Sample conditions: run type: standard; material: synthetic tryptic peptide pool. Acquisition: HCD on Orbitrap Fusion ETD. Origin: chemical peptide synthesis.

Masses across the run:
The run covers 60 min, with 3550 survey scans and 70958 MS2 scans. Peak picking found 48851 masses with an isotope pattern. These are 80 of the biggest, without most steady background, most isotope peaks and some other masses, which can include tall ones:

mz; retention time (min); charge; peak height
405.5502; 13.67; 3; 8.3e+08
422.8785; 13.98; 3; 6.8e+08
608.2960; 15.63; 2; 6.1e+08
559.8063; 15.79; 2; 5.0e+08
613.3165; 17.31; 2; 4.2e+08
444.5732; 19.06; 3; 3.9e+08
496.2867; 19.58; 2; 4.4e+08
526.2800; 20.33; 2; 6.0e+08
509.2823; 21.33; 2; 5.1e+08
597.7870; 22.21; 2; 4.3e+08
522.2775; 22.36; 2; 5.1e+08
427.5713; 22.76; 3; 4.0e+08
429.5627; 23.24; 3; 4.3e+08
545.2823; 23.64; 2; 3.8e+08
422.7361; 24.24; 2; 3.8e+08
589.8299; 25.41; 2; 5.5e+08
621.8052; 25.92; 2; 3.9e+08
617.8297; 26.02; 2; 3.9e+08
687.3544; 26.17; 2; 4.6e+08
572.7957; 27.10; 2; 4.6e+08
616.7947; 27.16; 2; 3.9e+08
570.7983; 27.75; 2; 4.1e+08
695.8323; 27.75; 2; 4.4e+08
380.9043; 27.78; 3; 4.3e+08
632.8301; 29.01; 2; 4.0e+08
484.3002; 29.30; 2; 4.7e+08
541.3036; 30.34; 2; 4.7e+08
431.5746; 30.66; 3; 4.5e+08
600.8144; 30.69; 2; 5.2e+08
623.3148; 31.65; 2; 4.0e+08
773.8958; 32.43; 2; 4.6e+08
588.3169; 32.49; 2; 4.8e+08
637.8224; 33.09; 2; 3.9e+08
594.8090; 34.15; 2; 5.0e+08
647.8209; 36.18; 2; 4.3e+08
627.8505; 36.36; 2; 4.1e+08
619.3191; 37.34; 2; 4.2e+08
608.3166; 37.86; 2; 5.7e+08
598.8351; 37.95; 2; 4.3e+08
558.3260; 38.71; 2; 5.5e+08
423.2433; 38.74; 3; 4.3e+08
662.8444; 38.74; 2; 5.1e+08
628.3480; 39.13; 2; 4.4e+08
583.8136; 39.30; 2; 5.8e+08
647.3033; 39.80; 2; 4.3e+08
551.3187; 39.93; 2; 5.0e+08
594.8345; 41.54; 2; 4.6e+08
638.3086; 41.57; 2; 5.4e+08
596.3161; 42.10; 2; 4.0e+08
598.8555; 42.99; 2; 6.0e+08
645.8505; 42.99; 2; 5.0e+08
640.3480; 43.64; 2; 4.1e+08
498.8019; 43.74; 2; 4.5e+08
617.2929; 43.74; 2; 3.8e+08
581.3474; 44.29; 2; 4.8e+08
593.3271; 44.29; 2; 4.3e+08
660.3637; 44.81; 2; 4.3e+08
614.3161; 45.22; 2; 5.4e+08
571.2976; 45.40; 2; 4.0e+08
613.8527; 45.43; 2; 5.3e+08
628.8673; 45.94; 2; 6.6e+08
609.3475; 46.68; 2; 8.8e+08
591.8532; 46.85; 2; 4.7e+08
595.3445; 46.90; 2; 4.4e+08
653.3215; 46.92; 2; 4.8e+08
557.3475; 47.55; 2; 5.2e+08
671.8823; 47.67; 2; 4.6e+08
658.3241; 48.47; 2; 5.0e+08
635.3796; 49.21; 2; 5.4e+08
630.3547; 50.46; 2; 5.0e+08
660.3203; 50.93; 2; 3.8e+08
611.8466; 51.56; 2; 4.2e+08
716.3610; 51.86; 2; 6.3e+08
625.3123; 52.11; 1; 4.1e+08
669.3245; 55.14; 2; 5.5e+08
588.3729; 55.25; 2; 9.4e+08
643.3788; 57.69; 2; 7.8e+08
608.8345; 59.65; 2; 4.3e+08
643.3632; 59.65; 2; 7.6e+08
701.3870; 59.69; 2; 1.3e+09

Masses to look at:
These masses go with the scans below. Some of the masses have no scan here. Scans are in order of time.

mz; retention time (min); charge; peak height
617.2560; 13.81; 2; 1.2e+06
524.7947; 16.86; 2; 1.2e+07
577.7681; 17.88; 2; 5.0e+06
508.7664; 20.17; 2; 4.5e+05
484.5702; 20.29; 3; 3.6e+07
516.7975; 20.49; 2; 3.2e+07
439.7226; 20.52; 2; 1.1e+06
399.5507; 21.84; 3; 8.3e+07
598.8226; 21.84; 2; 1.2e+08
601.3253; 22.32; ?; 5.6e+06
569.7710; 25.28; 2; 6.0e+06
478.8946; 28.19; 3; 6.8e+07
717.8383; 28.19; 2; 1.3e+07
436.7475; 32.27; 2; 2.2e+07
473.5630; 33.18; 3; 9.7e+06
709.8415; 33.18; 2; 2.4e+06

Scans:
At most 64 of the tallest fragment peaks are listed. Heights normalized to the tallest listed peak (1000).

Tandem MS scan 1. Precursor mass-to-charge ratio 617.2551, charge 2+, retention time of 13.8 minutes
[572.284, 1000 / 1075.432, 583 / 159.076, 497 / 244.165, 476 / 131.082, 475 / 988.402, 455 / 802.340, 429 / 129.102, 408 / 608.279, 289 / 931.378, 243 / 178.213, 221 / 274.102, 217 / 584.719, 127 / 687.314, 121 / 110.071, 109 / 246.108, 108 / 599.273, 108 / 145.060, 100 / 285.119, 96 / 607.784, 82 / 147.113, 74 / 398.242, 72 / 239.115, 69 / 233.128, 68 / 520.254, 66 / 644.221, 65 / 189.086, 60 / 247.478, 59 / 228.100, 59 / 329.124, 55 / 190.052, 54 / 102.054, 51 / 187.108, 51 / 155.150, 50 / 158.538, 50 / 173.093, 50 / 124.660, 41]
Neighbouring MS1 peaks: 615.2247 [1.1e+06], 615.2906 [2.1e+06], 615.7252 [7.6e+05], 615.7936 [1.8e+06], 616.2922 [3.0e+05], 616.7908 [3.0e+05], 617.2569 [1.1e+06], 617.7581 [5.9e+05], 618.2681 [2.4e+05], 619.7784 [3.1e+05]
Rank 1: SASGEDDPC(cam)APK
Confidence: 0.99
Alternative assignments: none
Fragment ions: 102.05 Imm-E, 129.10 y1-H2O, 131.08 a2, 145.06 internal-SG, 147.11 y1, 159.08 b2, 228.10 b3-H2O, 244.17 y2, 246.11 b3, 274.10 internal-SGE, 285.12 b4-H2O, 329.12 internal-PC(cam)A, 572.28 y5, 644.22 b7-H2O, 687.31 y6, 802.34 y7, 931.38 y8, 988.40 y9, 1075.43 y10

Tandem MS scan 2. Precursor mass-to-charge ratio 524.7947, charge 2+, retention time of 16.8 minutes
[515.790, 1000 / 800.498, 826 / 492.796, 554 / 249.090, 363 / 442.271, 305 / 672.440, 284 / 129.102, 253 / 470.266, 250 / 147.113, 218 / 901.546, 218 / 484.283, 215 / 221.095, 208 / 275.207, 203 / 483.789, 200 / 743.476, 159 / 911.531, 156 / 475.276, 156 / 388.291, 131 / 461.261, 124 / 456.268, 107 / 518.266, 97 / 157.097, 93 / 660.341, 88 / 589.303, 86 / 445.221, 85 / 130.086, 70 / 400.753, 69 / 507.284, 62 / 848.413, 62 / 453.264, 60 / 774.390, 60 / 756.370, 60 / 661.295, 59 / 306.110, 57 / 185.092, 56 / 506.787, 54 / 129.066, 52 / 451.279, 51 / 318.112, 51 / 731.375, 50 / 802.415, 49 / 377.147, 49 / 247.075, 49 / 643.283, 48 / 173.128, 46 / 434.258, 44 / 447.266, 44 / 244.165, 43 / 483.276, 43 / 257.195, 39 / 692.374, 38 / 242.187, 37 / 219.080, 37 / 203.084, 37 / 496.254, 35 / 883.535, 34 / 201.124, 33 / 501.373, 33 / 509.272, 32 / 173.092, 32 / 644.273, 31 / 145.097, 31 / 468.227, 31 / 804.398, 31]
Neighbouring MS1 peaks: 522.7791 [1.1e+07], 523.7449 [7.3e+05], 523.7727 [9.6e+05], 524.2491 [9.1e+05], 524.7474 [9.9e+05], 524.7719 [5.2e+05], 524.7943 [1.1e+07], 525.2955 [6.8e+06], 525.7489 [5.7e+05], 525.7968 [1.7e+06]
Rank 1: M(ox)TGAGNILKK
Confidence: 0.99
Alternative assignments: none
Fragment ions: 129.07 internal-GA, 129.10 y1-H2O, 130.09 y1-NH3, 147.11 y1, 185.09 b2-CH4SO, 221.10 a2, 242.19 internal-LK, 249.09 b2, 257.20 y2-H2O, 275.21 y2, 306.11 b3, 377.15 b4, 388.29 y3, 400.75 y8++, 442.27 y9-H2O++, 451.28 y9++, 492.80 precursor-CH4SO++, 501.37 y4, 515.79 precursor-H2O++, 643.28 b7-H2O, 644.27 b7-NH3, 661.30 b7, 672.44 y6, 743.48 y7, 756.37 b8-H2O, 800.50 y8, 883.54 y9-H2O, 901.55 y9

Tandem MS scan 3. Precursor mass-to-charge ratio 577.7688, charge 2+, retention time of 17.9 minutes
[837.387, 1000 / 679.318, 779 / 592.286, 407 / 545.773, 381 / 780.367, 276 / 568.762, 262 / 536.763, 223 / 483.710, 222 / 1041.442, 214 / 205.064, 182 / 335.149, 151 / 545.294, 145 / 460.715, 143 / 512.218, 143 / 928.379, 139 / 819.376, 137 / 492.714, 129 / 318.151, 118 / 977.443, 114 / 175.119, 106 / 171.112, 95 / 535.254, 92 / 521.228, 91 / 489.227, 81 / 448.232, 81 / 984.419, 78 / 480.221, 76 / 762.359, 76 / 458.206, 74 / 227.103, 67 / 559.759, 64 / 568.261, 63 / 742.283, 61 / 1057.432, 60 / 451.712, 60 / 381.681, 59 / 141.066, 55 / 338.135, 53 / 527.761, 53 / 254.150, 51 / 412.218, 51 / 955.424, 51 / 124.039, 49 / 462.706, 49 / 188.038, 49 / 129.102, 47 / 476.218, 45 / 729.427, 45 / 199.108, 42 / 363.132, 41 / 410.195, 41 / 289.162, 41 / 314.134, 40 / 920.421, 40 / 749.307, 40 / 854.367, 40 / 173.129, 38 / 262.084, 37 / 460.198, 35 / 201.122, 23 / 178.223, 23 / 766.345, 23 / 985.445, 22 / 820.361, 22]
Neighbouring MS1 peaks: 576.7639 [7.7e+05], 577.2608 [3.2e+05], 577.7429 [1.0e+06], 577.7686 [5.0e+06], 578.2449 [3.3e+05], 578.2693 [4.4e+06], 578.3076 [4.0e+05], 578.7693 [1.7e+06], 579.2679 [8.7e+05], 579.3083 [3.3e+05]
Rank 1: LGM(ox)GTSGSLC(cam)R
Confidence: 0.99
Alternative assignments: none
Fragment ions: 171.11 b2, 173.13 internal-SL-CO, 175.12 y1, 201.12 internal-SL, 205.06 internal-GM(ox), 254.15 b3-CH4SO, 262.08 internal-GM(ox)G, 318.15 b3, 335.15 y2, 363.13 internal-GM(ox)GT, 381.68 y7-H2O++, 410.20 y8-H2O++, 412.22 b5-CH4SO, 448.23 y3, 458.21 b5-H2O, 460.72 y9-CH4SO++, 476.22 b5, 483.71 y9-H2O++, 489.23 y10-CH4SO++, 492.71 y9++, 512.22 y10-H2O++, 521.23 y10++, 545.77 precursor-CH4SO++, 568.76 precursor-H2O++, 592.29 y5, 679.32 y6, 762.36 y7-H2O, 780.37 y7, 819.38 y8-H2O, 837.39 y8, 920.42 y9-CH4SO, 977.44 y10-CH4SO, 984.42 y9, 1041.44 y10

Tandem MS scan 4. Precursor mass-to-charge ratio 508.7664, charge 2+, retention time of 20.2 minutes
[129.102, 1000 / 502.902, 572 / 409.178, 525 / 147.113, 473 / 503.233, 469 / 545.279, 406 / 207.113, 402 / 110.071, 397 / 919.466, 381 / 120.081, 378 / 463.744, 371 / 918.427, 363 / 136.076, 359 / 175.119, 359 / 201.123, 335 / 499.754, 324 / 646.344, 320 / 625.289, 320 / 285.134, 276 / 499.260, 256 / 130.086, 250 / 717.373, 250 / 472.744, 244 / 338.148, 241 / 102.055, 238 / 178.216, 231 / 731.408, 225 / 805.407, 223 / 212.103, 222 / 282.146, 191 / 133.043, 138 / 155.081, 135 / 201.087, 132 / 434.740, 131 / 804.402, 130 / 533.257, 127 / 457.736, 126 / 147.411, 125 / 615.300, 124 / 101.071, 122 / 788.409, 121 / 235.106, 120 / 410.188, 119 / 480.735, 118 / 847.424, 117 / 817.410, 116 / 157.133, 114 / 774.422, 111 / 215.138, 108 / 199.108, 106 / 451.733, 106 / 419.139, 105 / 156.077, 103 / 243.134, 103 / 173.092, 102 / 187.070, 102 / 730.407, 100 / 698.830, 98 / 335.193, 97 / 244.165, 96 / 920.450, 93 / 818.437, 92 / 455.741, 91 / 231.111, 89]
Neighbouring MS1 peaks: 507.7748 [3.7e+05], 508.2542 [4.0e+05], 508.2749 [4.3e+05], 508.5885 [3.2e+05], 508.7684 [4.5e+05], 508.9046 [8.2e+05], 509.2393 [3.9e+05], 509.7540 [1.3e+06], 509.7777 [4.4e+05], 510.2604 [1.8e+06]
Rank 1: no confident match

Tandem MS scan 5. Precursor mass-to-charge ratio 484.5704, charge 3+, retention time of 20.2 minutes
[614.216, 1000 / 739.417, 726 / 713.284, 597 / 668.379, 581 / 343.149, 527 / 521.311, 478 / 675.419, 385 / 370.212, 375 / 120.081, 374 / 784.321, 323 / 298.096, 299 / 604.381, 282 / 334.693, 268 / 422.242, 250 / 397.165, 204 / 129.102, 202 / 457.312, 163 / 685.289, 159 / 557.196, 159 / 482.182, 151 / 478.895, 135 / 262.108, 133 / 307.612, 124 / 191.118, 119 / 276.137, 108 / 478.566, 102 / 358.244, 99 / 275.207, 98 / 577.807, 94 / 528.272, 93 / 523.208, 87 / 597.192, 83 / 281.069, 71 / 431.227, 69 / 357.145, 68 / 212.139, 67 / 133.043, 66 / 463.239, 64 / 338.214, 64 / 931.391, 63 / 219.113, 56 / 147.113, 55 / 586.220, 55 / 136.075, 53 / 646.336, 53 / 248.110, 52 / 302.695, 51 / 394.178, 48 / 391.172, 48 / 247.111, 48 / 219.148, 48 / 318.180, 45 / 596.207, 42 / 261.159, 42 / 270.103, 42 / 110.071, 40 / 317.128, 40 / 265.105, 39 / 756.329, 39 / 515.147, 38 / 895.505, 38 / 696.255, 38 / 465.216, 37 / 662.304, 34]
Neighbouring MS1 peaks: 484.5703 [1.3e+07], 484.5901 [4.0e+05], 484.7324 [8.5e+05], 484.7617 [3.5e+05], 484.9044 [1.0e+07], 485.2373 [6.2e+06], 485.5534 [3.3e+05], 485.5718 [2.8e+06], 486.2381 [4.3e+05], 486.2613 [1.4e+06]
Rank 1: C(cam)HVC(cam)GVAFVM(ox)KK
Confidence: 0.99
Alternative assignments: none
Fragment ions: 110.07 Imm-H, 120.08 Imm-F, 129.10 y1-H2O, 133.04 a1, 147.11 y1, 191.12 internal-AF-CO, 219.11 internal-AF, 247.11 internal-VM(ox), 261.16 y4++, 270.10 a2, 275.21 y2, 276.14 internal-M(ox)K, 298.10 b2, 302.70 y5-CH4SO++, 307.61 b5++, 317.13 internal-VC(cam)G, 318.18 internal-VAF, 334.69 y5++, 338.21 y6-CH4SO++, 357.15 b6++, 358.24 y3-CH4SO, 370.21 y6++, 394.18 internal-FVM(ox), 397.17 b3, 422.24 y3, 431.23 y11+++, 457.31 y4-CH4SO, 463.24 precursor-CH4SO+++, 465.22 internal-AFVM(ox), 478.57 precursor-H2O+++, 478.90 precursor-NH3+++, 521.31 y4, 528.27 y9++, 557.20 b4, 577.81 y10++, 586.22 a5, 596.21 b5-H2O, 604.38 y5-CH4SO, 614.22 b5, 646.34 y11++, 668.38 y5, 675.42 y6-CH4SO, 685.29 a6, 713.28 b6, 739.42 y6, 756.33 a7, 784.32 b7, 895.51 y8, 931.39 b8

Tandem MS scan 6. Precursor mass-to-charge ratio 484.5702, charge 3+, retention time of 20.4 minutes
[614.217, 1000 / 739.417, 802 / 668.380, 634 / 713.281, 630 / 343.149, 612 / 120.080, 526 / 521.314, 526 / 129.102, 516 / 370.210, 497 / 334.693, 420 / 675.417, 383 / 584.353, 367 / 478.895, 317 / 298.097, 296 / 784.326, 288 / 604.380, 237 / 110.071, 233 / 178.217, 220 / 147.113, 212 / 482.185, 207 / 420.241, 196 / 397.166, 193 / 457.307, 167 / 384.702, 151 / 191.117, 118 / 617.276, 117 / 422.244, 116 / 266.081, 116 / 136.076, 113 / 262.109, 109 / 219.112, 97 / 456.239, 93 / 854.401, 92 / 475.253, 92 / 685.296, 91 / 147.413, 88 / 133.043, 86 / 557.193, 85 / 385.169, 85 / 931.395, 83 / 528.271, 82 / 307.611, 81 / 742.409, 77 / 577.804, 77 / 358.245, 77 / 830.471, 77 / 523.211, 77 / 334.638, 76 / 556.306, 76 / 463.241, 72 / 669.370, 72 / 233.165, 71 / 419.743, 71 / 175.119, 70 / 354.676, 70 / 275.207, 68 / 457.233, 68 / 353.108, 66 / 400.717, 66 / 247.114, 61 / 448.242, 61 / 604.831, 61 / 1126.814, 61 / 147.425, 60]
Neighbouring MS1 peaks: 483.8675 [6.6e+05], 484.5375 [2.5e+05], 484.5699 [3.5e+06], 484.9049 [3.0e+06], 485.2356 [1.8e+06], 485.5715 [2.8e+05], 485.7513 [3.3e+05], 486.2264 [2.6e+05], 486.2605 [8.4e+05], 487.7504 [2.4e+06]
The same precursor as scan 5 and at about the same time. Shared peaks include that scan's y3, y4, y5, y5++, y6, y6++, y9++ and y10++.
Rank 1: C(cam)HVC(cam)GVAFVM(ox)KK
Confidence: 0.99
Alternative assignments: none
Fragment ions: 110.07 Imm-H, 120.08 Imm-F, 129.10 y1-H2O, 133.04 a1, 147.11 y1, 191.12 internal-AF-CO, 219.11 internal-AF, 247.11 internal-VM(ox), 275.21 y2, 298.10 b2, 307.61 b5++, 334.69 y5++, 358.25 y3-CH4SO, 370.21 y6++, 397.17 b3, 419.74 y7++, 422.24 y3, 457.31 y4-CH4SO, 463.24 precursor-CH4SO+++, 478.90 precursor-NH3+++, 521.31 y4, 528.27 y9++, 557.19 b4, 577.80 y10++, 604.38 y5-CH4SO, 614.22 b5, 668.38 y5, 675.42 y6-CH4SO, 685.30 a6, 713.28 b6, 739.42 y6, 784.33 b7, 931.40 b8

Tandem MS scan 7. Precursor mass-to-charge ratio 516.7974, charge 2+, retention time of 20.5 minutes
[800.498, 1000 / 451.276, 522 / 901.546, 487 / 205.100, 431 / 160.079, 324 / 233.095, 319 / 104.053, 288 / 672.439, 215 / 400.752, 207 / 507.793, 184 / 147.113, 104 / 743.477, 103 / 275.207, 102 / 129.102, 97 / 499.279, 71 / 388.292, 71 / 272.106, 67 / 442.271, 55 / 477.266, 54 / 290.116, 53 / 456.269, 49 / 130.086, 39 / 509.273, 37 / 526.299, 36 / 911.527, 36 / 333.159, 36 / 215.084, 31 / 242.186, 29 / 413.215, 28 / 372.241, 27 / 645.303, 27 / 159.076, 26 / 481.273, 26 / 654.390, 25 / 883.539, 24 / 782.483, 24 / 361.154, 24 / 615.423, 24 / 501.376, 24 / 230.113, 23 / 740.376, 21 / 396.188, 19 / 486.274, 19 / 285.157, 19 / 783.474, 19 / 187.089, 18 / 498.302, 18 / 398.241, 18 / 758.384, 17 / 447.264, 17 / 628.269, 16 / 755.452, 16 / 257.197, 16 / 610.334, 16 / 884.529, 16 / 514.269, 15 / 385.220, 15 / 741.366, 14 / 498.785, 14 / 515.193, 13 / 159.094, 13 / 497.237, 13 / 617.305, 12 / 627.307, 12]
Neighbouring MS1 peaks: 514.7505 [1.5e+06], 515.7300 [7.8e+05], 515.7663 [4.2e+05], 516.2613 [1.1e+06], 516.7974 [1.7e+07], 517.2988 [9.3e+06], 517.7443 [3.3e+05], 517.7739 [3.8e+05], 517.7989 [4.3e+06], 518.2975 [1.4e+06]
Against scan 2, the neutral mass is about 15.99 Da lighter. Shared peaks include scan 2's y3, y4, y6, y7, y8, y8++, y9 and y9++. Moved by the same mass: that scan's b2 to 233.10, b3 to 290.12, b4 to 361.15, b7 to 645.30.
Rank 1: MTGAGNILKK
Confidence: 0.99
Alternative assignments: none
Fragment ions: 104.05 Imm-M, 129.10 y1-H2O, 130.09 y1-NH3, 147.11 y1, 159.08 internal-TG, 205.10 a2, 215.08 b2-H2O, 230.11 internal-TGA, 233.10 b2, 242.19 internal-LK, 257.20 y2-H2O, 272.11 b3-H2O, 275.21 y2, 285.16 internal-GNI, 290.12 b3, 333.16 a4, 361.15 b4, 372.24 y7++, 388.29 y3, 398.24 internal-GNIL, 400.75 y8++, 442.27 y9-H2O++, 451.28 y9++, 501.38 y4, 507.79 precursor-H2O++, 515.19 b6-NH3, 615.42 y5, 617.31 a7, 645.30 b7, 672.44 y6, 740.38 b8-H2O, 741.37 b8-NH3, 743.48 y7, 758.38 b8, 783.47 y8-NH3, 800.50 y8, 883.54 y9-H2O, 884.53 y9-H2O M+1, 901.55 y9

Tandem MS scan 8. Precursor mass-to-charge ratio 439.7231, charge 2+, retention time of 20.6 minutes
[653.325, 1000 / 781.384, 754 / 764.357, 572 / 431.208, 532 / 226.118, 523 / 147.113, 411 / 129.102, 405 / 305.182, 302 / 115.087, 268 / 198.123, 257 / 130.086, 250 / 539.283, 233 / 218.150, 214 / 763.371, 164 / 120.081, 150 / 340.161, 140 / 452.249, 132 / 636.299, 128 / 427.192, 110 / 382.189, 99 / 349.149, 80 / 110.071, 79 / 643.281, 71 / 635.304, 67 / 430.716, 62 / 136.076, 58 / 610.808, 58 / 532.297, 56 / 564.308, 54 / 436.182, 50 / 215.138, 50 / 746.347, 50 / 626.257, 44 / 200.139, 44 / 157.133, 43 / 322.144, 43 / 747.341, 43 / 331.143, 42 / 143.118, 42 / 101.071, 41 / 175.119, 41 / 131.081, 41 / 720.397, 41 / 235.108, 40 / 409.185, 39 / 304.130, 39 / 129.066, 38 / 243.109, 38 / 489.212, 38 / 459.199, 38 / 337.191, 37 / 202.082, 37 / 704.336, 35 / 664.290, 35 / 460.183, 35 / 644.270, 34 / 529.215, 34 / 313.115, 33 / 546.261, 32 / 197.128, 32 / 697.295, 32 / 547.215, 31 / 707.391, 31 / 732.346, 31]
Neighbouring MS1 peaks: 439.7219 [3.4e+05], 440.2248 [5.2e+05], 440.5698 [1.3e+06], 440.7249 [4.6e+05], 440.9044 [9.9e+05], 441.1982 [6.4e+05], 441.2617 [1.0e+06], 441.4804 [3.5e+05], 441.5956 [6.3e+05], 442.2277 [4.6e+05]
Rank 1: PQNSFSAK
Confidence: 0.99
Alternative assignments: none
Fragment ions: 101.07 Imm-Q, 120.08 Imm-F, 129.10 y1-H2O, 130.09 y1-NH3, 147.11 y1, 198.12 a2, 200.14 y2-H2O, 202.08 internal-NS, 218.15 y2, 226.12 b2, 235.11 internal-SF, 243.11 internal-QN, 304.13 internal-SFS-H2O, 305.18 y3, 322.14 internal-SFS, 331.14 internal-NSF-H2O, 340.16 b3, 349.15 internal-NSF, 382.19 y7-H2O++, 409.19 b4-H2O, 427.19 b4, 430.72 precursor-H2O++, 431.21 precursor-NH3++, 436.18 internal-NSFS, 452.25 y4, 539.28 y5, 636.30 y6-NH3, 643.28 b6-H2O, 644.27 b6-NH3, 653.33 y6, 763.37 y7-H2O, 764.36 y7-NH3, 781.38 y7

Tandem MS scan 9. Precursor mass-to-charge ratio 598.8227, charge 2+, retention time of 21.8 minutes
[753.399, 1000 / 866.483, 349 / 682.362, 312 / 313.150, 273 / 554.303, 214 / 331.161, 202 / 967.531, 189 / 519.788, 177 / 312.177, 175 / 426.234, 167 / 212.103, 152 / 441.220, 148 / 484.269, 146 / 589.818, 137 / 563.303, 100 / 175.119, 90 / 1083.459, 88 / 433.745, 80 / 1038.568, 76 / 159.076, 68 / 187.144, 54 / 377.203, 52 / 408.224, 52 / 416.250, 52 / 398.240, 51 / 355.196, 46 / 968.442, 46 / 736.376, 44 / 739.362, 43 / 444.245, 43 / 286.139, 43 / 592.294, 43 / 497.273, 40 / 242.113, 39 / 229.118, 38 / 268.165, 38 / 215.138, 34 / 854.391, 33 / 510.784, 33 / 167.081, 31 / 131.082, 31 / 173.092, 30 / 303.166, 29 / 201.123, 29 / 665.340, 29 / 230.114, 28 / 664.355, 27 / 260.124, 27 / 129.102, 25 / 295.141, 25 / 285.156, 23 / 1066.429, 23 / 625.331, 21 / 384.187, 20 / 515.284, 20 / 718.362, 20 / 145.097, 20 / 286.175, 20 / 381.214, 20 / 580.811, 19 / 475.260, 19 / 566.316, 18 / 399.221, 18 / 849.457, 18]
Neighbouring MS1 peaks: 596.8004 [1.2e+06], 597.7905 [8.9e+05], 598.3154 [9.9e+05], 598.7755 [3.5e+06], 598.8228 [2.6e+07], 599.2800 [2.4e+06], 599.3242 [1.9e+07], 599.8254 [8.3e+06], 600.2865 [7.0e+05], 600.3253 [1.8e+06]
Rank 1: ASATIAQIEHR
Confidence: 0.99
Alternative assignments: none
Fragment ions: 131.08 a2, 145.10 internal-AT-CO, 159.08 b2, 173.09 internal-AT, 175.12 y1, 187.14 internal-TI-CO, 212.10 b3-H2O, 215.14 internal-TI, 230.11 b3, 242.11 internal-SAT-H2O, 260.12 internal-SAT, 268.17 internal-ATI-H2O, 286.18 internal-ATI, 303.17 a4, 312.18 y2, 313.15 b4-H2O, 331.16 b4, 377.20 y6++, 416.25 a5, 426.23 b5-H2O, 433.75 y7++, 441.22 y3, 444.25 b5, 475.26 y8-H2O++, 484.27 y8++, 497.27 b6-H2O, 510.78 y9-H2O++, 515.28 b6, 519.79 y9++, 554.30 y4, 563.30 y10++, 589.82 precursor-H2O++, 625.33 b7-H2O, 664.36 y5-H2O, 665.34 y5-NH3, 682.36 y5, 736.38 y6-NH3, 753.40 y6, 849.46 y7-NH3, 866.48 y7, 967.53 y8, 1038.57 y9

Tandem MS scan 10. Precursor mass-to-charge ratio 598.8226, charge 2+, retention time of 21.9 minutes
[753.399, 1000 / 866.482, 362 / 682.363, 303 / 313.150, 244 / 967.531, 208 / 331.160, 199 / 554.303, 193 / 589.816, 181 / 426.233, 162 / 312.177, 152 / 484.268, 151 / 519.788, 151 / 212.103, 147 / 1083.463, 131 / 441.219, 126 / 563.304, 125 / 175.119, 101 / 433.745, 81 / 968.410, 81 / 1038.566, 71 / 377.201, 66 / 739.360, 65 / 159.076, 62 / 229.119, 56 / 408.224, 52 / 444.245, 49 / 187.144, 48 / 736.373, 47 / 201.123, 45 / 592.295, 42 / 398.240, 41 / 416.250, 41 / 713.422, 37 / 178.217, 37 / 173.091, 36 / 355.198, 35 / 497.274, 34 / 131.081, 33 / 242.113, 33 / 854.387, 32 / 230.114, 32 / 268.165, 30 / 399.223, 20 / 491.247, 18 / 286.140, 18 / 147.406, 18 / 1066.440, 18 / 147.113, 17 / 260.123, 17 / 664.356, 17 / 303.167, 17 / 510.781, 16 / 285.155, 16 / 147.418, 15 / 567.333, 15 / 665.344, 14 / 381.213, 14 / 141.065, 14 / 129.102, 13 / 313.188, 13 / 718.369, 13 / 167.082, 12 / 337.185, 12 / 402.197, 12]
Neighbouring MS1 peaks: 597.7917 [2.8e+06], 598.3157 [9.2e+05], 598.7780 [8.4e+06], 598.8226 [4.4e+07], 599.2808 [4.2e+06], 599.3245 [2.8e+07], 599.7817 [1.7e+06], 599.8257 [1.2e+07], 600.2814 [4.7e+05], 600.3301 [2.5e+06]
The same precursor as scan 9 and at about the same time. Recurring here: that scan's y6++, y7, y7++, y8, y8++, y9, y9++ and y10++.
Rank 1: ASATIAQIEHR
Confidence: 0.99
Alternative assignments: none
Fragment ions: 131.08 a2, 141.07 b2-H2O, 159.08 b2, 173.09 internal-AT, 175.12 y1, 212.10 b3-H2O, 230.11 b3, 242.11 internal-SAT-H2O, 260.12 internal-SAT, 303.17 a4, 312.18 y2, 313.15 b4-H2O, 313.19 internal-IAQ, 331.16 b4, 377.20 y6++, 416.25 a5, 426.23 b5-H2O, 433.75 y7++, 441.22 y3, 444.25 b5, 484.27 y8++, 497.27 b6-H2O, 510.78 y9-H2O++, 519.79 y9++, 554.30 y4, 563.30 y10++, 589.82 precursor-H2O++, 664.36 y5-H2O, 682.36 y5, 736.37 y6-NH3, 753.40 y6, 866.48 y7, 967.53 y8, 1038.57 y9

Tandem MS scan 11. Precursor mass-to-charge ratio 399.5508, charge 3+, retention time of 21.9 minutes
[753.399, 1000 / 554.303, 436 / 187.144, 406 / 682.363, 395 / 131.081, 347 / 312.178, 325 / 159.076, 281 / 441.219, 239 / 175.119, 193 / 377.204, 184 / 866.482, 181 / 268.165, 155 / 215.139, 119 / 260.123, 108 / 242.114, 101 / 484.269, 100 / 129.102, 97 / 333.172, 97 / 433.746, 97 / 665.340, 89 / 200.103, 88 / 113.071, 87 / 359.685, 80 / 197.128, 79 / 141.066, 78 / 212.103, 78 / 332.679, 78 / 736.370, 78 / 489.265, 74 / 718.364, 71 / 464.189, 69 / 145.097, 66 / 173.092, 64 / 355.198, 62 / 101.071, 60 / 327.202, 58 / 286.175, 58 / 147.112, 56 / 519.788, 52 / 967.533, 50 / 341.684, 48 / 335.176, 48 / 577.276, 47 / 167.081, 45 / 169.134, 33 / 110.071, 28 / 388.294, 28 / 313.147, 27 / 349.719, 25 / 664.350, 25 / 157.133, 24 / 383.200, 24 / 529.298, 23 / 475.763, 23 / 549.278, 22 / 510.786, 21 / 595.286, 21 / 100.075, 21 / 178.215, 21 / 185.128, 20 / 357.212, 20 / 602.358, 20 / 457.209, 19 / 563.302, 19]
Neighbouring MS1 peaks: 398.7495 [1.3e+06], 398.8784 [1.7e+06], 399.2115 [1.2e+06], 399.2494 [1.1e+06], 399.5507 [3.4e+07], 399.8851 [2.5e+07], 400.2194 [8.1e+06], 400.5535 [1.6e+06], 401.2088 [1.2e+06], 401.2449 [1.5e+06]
The same neutral mass as scan 10, at another charge and at about the same time. Shared peaks include that scan's y6, y6++, y7, y7++, y8, y8++, y9++ and y10++.
Rank 1: ASATIAQIEHR
Confidence: 0.99
Alternative assignments: none
Fragment ions: 101.07 Imm-Q, 110.07 Imm-H, 131.08 a2, 141.07 b2-H2O, 145.10 internal-AT-CO, 157.13 internal-IA-CO, 159.08 b2, 173.09 internal-AT, 175.12 y1, 185.13 internal-IA, 187.14 internal-TI-CO, 197.13 internal-TI-H2O, 200.10 internal-AQ, 212.10 b3-H2O, 215.14 internal-TI, 242.11 internal-SAT-H2O, 260.12 internal-SAT, 268.17 internal-ATI-H2O, 286.18 internal-ATI, 312.18 y2, 313.15 b4-H2O, 332.68 y5-H2O++, 333.17 y5-NH3++, 341.68 y5++, 357.21 internal-ATIA, 377.20 y6++, 433.75 y7++, 441.22 y3, 484.27 y8++, 510.79 y9-H2O++, 519.79 y9++, 554.30 y4, 563.30 y10++, 664.35 y5-H2O, 665.34 y5-NH3, 682.36 y5, 736.37 y6-NH3, 753.40 y6, 866.48 y7, 967.53 y8

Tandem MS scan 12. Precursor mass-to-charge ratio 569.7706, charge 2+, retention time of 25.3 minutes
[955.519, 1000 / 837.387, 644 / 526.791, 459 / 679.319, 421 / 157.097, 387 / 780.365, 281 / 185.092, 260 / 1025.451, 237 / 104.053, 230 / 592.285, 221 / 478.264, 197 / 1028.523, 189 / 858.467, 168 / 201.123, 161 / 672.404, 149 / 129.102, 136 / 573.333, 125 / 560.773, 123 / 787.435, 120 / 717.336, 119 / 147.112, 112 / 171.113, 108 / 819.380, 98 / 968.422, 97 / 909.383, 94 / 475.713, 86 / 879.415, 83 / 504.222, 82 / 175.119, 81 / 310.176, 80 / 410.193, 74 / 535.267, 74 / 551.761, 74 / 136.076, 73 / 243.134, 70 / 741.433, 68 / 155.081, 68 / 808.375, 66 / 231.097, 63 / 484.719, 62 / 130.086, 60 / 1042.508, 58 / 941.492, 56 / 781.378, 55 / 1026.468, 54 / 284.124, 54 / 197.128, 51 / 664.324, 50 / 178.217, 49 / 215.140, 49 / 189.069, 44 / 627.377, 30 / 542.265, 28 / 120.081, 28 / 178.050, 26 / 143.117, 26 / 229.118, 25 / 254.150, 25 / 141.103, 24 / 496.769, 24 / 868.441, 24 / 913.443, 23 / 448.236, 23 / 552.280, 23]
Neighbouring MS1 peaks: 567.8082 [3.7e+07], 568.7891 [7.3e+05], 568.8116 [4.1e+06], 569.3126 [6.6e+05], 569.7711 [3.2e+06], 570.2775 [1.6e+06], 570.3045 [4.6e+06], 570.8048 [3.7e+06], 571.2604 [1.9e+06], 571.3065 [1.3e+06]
Compared with scan 3, this peptide measures about 16.00 Da lighter. The peaks in common include scan 3's b2, y1, y3, y5, y6, y7 and y8. Moved by the same mass, divided by the ion's charge: that scan's y9 to 968.42, y9++ to 484.72, y10 to 1025.45.
Rank 1: LGMGTSGSLC(cam)R
Confidence: 0.99
Alternative assignments: none
Fragment ions: 104.05 Imm-M, 143.12 a2, 171.11 b2, 175.12 y1, 410.19 y8-H2O++, 448.24 y3, 475.71 y9-H2O++, 484.72 y9++, 504.22 y10-H2O++, 535.27 y4, 560.77 precursor-H2O++, 592.29 y5, 679.32 y6, 780.37 y7, 781.38 y7 M+1, 819.38 y8-H2O, 837.39 y8, 968.42 y9, 1025.45 y10, 1026.47 y10 M+1

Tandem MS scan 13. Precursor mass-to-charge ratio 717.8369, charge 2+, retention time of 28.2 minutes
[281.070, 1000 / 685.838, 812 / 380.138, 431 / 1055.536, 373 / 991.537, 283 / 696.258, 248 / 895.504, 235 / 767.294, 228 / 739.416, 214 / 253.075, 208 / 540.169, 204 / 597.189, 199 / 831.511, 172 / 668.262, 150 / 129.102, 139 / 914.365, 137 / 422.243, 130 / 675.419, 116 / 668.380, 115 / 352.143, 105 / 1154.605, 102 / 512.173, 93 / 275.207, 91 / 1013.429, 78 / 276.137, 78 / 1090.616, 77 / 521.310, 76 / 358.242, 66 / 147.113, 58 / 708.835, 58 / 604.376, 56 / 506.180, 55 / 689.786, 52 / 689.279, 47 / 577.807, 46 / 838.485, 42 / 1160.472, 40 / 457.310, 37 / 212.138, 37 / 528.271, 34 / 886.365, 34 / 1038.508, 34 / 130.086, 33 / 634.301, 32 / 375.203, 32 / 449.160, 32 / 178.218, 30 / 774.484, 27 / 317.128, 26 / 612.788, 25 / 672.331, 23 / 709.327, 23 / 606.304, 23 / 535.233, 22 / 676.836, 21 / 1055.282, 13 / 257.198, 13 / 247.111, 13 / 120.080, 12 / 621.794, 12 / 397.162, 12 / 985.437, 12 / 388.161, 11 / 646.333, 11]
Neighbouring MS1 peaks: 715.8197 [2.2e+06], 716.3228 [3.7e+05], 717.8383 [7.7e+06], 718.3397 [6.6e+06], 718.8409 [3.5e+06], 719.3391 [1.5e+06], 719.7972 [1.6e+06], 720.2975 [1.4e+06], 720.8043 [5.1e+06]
Compared with scan 6, the neutral mass is about 17.03 Da lighter. Shared peaks include scan 6's y1, y2, y3, y4, y5, y6, y9++ and y10++. Shifted by that mass: scan 6's b2 to 281.07, b3 to 380.14, b4 to 540.17, b5 to 597.19, b6 to 696.26.
Rank 1: C(pyrocam)HVC(cam)GVAFVM(ox)KK
Confidence: 0.90
Alternative assignments: none
Fragment ions: 120.08 Imm-F, 129.10 y1-H2O, 130.09 y1-NH3, 147.11 y1, 247.11 internal-VM(ox), 253.08 a2, 257.20 y2-H2O, 275.21 y2, 276.14 internal-M(ox)K, 281.07 b2, 317.13 internal-VC(cam)G, 352.14 a3, 358.24 y3-CH4SO, 375.20 internal-VM(ox)K, 380.14 b3, 388.16 internal-C(cam)GVA, 397.16 internal-HVC(cam), 422.24 y3, 457.31 y4-CH4SO, 512.17 a4, 521.31 y4, 528.27 y9++, 540.17 b4, 577.81 y10++, 597.19 b5, 604.38 y5-CH4SO, 646.33 y11++, 668.26 a6, 668.38 y5, 675.42 y6-CH4SO, 685.84 precursor-CH4SO++, 696.26 b6, 708.84 precursor-H2O++, 709.33 precursor-NH3++, 739.42 y6, 767.29 b7, 774.48 y7-CH4SO, 831.51 y8-CH4SO, 838.49 y7, 886.37 a8, 895.50 y8, 914.37 b8, 985.44 a9, 991.54 y9-CH4SO, 1013.43 b9, 1038.51 y9-NH3, 1055.54 y9, 1090.62 y10-CH4SO, 1154.61 y10, 1160.47 b10

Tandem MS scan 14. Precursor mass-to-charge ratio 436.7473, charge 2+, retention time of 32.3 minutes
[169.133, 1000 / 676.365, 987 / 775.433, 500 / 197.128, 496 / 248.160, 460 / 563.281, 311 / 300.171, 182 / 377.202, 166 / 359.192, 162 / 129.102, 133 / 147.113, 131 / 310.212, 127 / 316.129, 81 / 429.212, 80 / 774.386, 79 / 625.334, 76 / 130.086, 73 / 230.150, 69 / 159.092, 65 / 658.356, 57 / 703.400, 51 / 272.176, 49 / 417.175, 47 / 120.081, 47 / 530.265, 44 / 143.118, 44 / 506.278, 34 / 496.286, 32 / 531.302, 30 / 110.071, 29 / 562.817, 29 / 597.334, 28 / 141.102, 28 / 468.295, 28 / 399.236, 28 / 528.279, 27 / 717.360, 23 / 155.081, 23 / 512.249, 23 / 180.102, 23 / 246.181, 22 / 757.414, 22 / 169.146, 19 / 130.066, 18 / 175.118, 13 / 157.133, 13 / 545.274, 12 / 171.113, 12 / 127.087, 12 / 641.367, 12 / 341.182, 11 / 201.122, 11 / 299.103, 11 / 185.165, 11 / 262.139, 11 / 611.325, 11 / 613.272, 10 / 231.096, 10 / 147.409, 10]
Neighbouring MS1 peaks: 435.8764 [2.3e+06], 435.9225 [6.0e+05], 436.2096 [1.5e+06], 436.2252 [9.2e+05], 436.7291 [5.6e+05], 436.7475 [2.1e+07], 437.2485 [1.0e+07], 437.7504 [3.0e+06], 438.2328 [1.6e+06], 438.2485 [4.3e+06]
Rank 1: PVLWETK
Confidence: 0.99
Alternative assignments: none
Fragment ions: 129.10 y1-H2O, 130.09 y1-NH3, 147.11 y1, 159.09 Imm-W, 169.13 a2, 197.13 b2, 230.15 y2-H2O, 231.10 internal-ET, 248.16 y2, 272.18 internal-LW-CO, 300.17 internal-LW, 310.21 b3, 316.13 internal-WE, 359.19 y3-H2O, 377.20 y3, 399.24 internal-VLW, 417.18 internal-WET, 429.21 internal-LWE, 468.30 a4, 496.29 b4, 528.28 internal-VLWE, 530.27 internal-LWET, 545.27 y4-H2O, 563.28 y4, 597.33 a5, 625.33 b5, 658.36 y5-H2O, 676.37 y5, 775.43 y6

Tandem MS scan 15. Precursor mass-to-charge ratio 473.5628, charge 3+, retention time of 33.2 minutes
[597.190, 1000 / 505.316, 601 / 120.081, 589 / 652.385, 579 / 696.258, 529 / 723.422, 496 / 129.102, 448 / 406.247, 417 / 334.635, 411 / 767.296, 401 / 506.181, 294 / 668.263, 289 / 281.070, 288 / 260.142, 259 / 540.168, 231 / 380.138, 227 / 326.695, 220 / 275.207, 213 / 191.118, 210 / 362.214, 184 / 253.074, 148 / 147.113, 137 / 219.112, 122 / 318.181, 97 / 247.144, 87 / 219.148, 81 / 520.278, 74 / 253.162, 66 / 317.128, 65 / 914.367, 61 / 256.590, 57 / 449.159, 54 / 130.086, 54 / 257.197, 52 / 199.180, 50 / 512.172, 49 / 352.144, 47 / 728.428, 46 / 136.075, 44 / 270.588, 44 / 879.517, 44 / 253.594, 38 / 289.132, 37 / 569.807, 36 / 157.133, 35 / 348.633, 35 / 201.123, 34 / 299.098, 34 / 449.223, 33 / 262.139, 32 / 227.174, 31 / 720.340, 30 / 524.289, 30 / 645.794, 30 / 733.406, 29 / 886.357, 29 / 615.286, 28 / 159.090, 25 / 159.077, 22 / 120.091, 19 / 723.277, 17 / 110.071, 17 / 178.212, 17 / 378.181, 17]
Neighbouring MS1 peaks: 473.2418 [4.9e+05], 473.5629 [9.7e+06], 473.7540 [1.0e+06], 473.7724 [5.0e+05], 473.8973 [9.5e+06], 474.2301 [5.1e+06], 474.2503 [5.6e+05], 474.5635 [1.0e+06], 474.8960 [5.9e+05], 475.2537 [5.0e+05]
Compared with scan 13, this peptide measures about 15.99 Da lighter. Shared peaks include that scan's b3, b4, b5, b6, b7, b8, y1 and y2. Moved by the same mass: scan 13's y3 to 406.25, y4 to 505.32, y5 to 652.39, y6 to 723.42, y8 to 879.52.
Rank 1: C(pyrocam)HVC(cam)GVAFVMKK
Confidence: 0.75
Alternative assignments: none
Fragment ions: 110.07 Imm-H, 120.08 Imm-F, 129.10 y1-H2O, 130.09 y1-NH3, 147.11 y1, 191.12 internal-AF-CO, 219.11 internal-AF, 219.15 internal-FV-CO, 247.14 internal-FV, 253.07 a2, 253.16 y4++, 257.20 y2-H2O, 260.14 internal-MK, 270.59 b4++, 275.21 y2, 281.07 b2, 299.10 b5++, 317.13 internal-VC(cam)G, 318.18 y5-NH3++, 326.70 y5++, 348.63 b6++, 352.14 a3, 362.21 y6++, 378.18 internal-FVM, 380.14 b3, 406.25 y3, 449.22 internal-AFVM, 505.32 y4, 512.17 a4, 520.28 y9++, 540.17 b4, 569.81 y10++, 597.19 b5, 652.39 y5, 668.26 a6, 696.26 b6, 723.42 y6, 767.30 b7, 879.52 y8, 886.36 a8, 914.37 b8

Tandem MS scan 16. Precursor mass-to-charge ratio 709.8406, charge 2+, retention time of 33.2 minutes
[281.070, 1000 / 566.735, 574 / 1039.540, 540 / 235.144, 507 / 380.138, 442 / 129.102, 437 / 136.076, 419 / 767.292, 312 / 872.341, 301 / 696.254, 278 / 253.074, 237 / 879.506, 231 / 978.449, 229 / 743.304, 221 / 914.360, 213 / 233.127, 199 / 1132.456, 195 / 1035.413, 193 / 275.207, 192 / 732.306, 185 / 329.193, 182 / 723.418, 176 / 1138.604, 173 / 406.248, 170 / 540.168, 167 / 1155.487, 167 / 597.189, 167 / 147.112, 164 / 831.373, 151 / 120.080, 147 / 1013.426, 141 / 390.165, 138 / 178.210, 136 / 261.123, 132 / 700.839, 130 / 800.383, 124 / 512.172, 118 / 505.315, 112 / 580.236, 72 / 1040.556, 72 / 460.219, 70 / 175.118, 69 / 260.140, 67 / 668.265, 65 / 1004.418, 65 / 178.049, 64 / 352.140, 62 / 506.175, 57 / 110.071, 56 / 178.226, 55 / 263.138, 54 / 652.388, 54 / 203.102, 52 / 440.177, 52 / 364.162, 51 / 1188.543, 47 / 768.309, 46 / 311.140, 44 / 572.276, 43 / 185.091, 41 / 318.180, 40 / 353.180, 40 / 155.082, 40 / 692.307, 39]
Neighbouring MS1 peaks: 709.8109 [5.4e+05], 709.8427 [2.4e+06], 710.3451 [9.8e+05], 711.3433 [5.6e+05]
Relative to scan 13, the neutral mass is about 15.99 Da lighter. Shared peaks include that scan's b4, b5, b6, b7, b8, b9, y1 and y2. Moved by the same mass: scan 13's y3 to 406.25, y4 to 505.32, y5 to 652.39, y6 to 723.42, y8 to 879.51.
Rank 1: C(pyrocam)HVC(cam)GVAFVMKK
Confidence: 0.75
Alternative assignments: none
Fragment ions: 110.07 Imm-H, 120.08 Imm-F, 129.10 y1-H2O, 147.11 y1, 253.07 a2, 260.14 internal-MK, 275.21 y2, 281.07 b2, 318.18 internal-VAF, 352.14 a3, 380.14 b3, 406.25 y3, 505.32 y4, 512.17 a4, 540.17 b4, 597.19 b5, 652.39 y5, 668.27 a6, 696.25 b6, 700.84 precursor-H2O++, 723.42 y6, 767.29 b7, 768.31 b7 M+1, 879.51 y8, 914.36 b8, 1013.43 b9, 1039.54 y9, 1040.56 y9 M+1, 1138.60 y10

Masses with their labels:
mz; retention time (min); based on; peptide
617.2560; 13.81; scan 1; SASGEDDPC(cam)APK
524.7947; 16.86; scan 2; M(ox)TGAGNILKK
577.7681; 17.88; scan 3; LGM(ox)GTSGSLC(cam)R
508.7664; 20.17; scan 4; unknown
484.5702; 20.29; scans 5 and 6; C(cam)HVC(cam)GVAFVM(ox)KK
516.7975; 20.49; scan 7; MTGAGNILKK
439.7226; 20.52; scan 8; PQNSFSAK
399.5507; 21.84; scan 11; ASATIAQIEHR
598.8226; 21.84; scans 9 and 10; ASATIAQIEHR
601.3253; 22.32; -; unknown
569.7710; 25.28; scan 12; LGMGTSGSLC(cam)R
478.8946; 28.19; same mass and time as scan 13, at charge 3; C(pyrocam)HVC(cam)GVAFVM(ox)KK
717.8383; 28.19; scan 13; C(pyrocam)HVC(cam)GVAFVM(ox)KK
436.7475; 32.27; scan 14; PVLWETK
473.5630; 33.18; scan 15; C(pyrocam)HVC(cam)GVAFVMKK (uncertain)
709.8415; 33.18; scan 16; C(pyrocam)HVC(cam)GVAFVMKK (uncertain)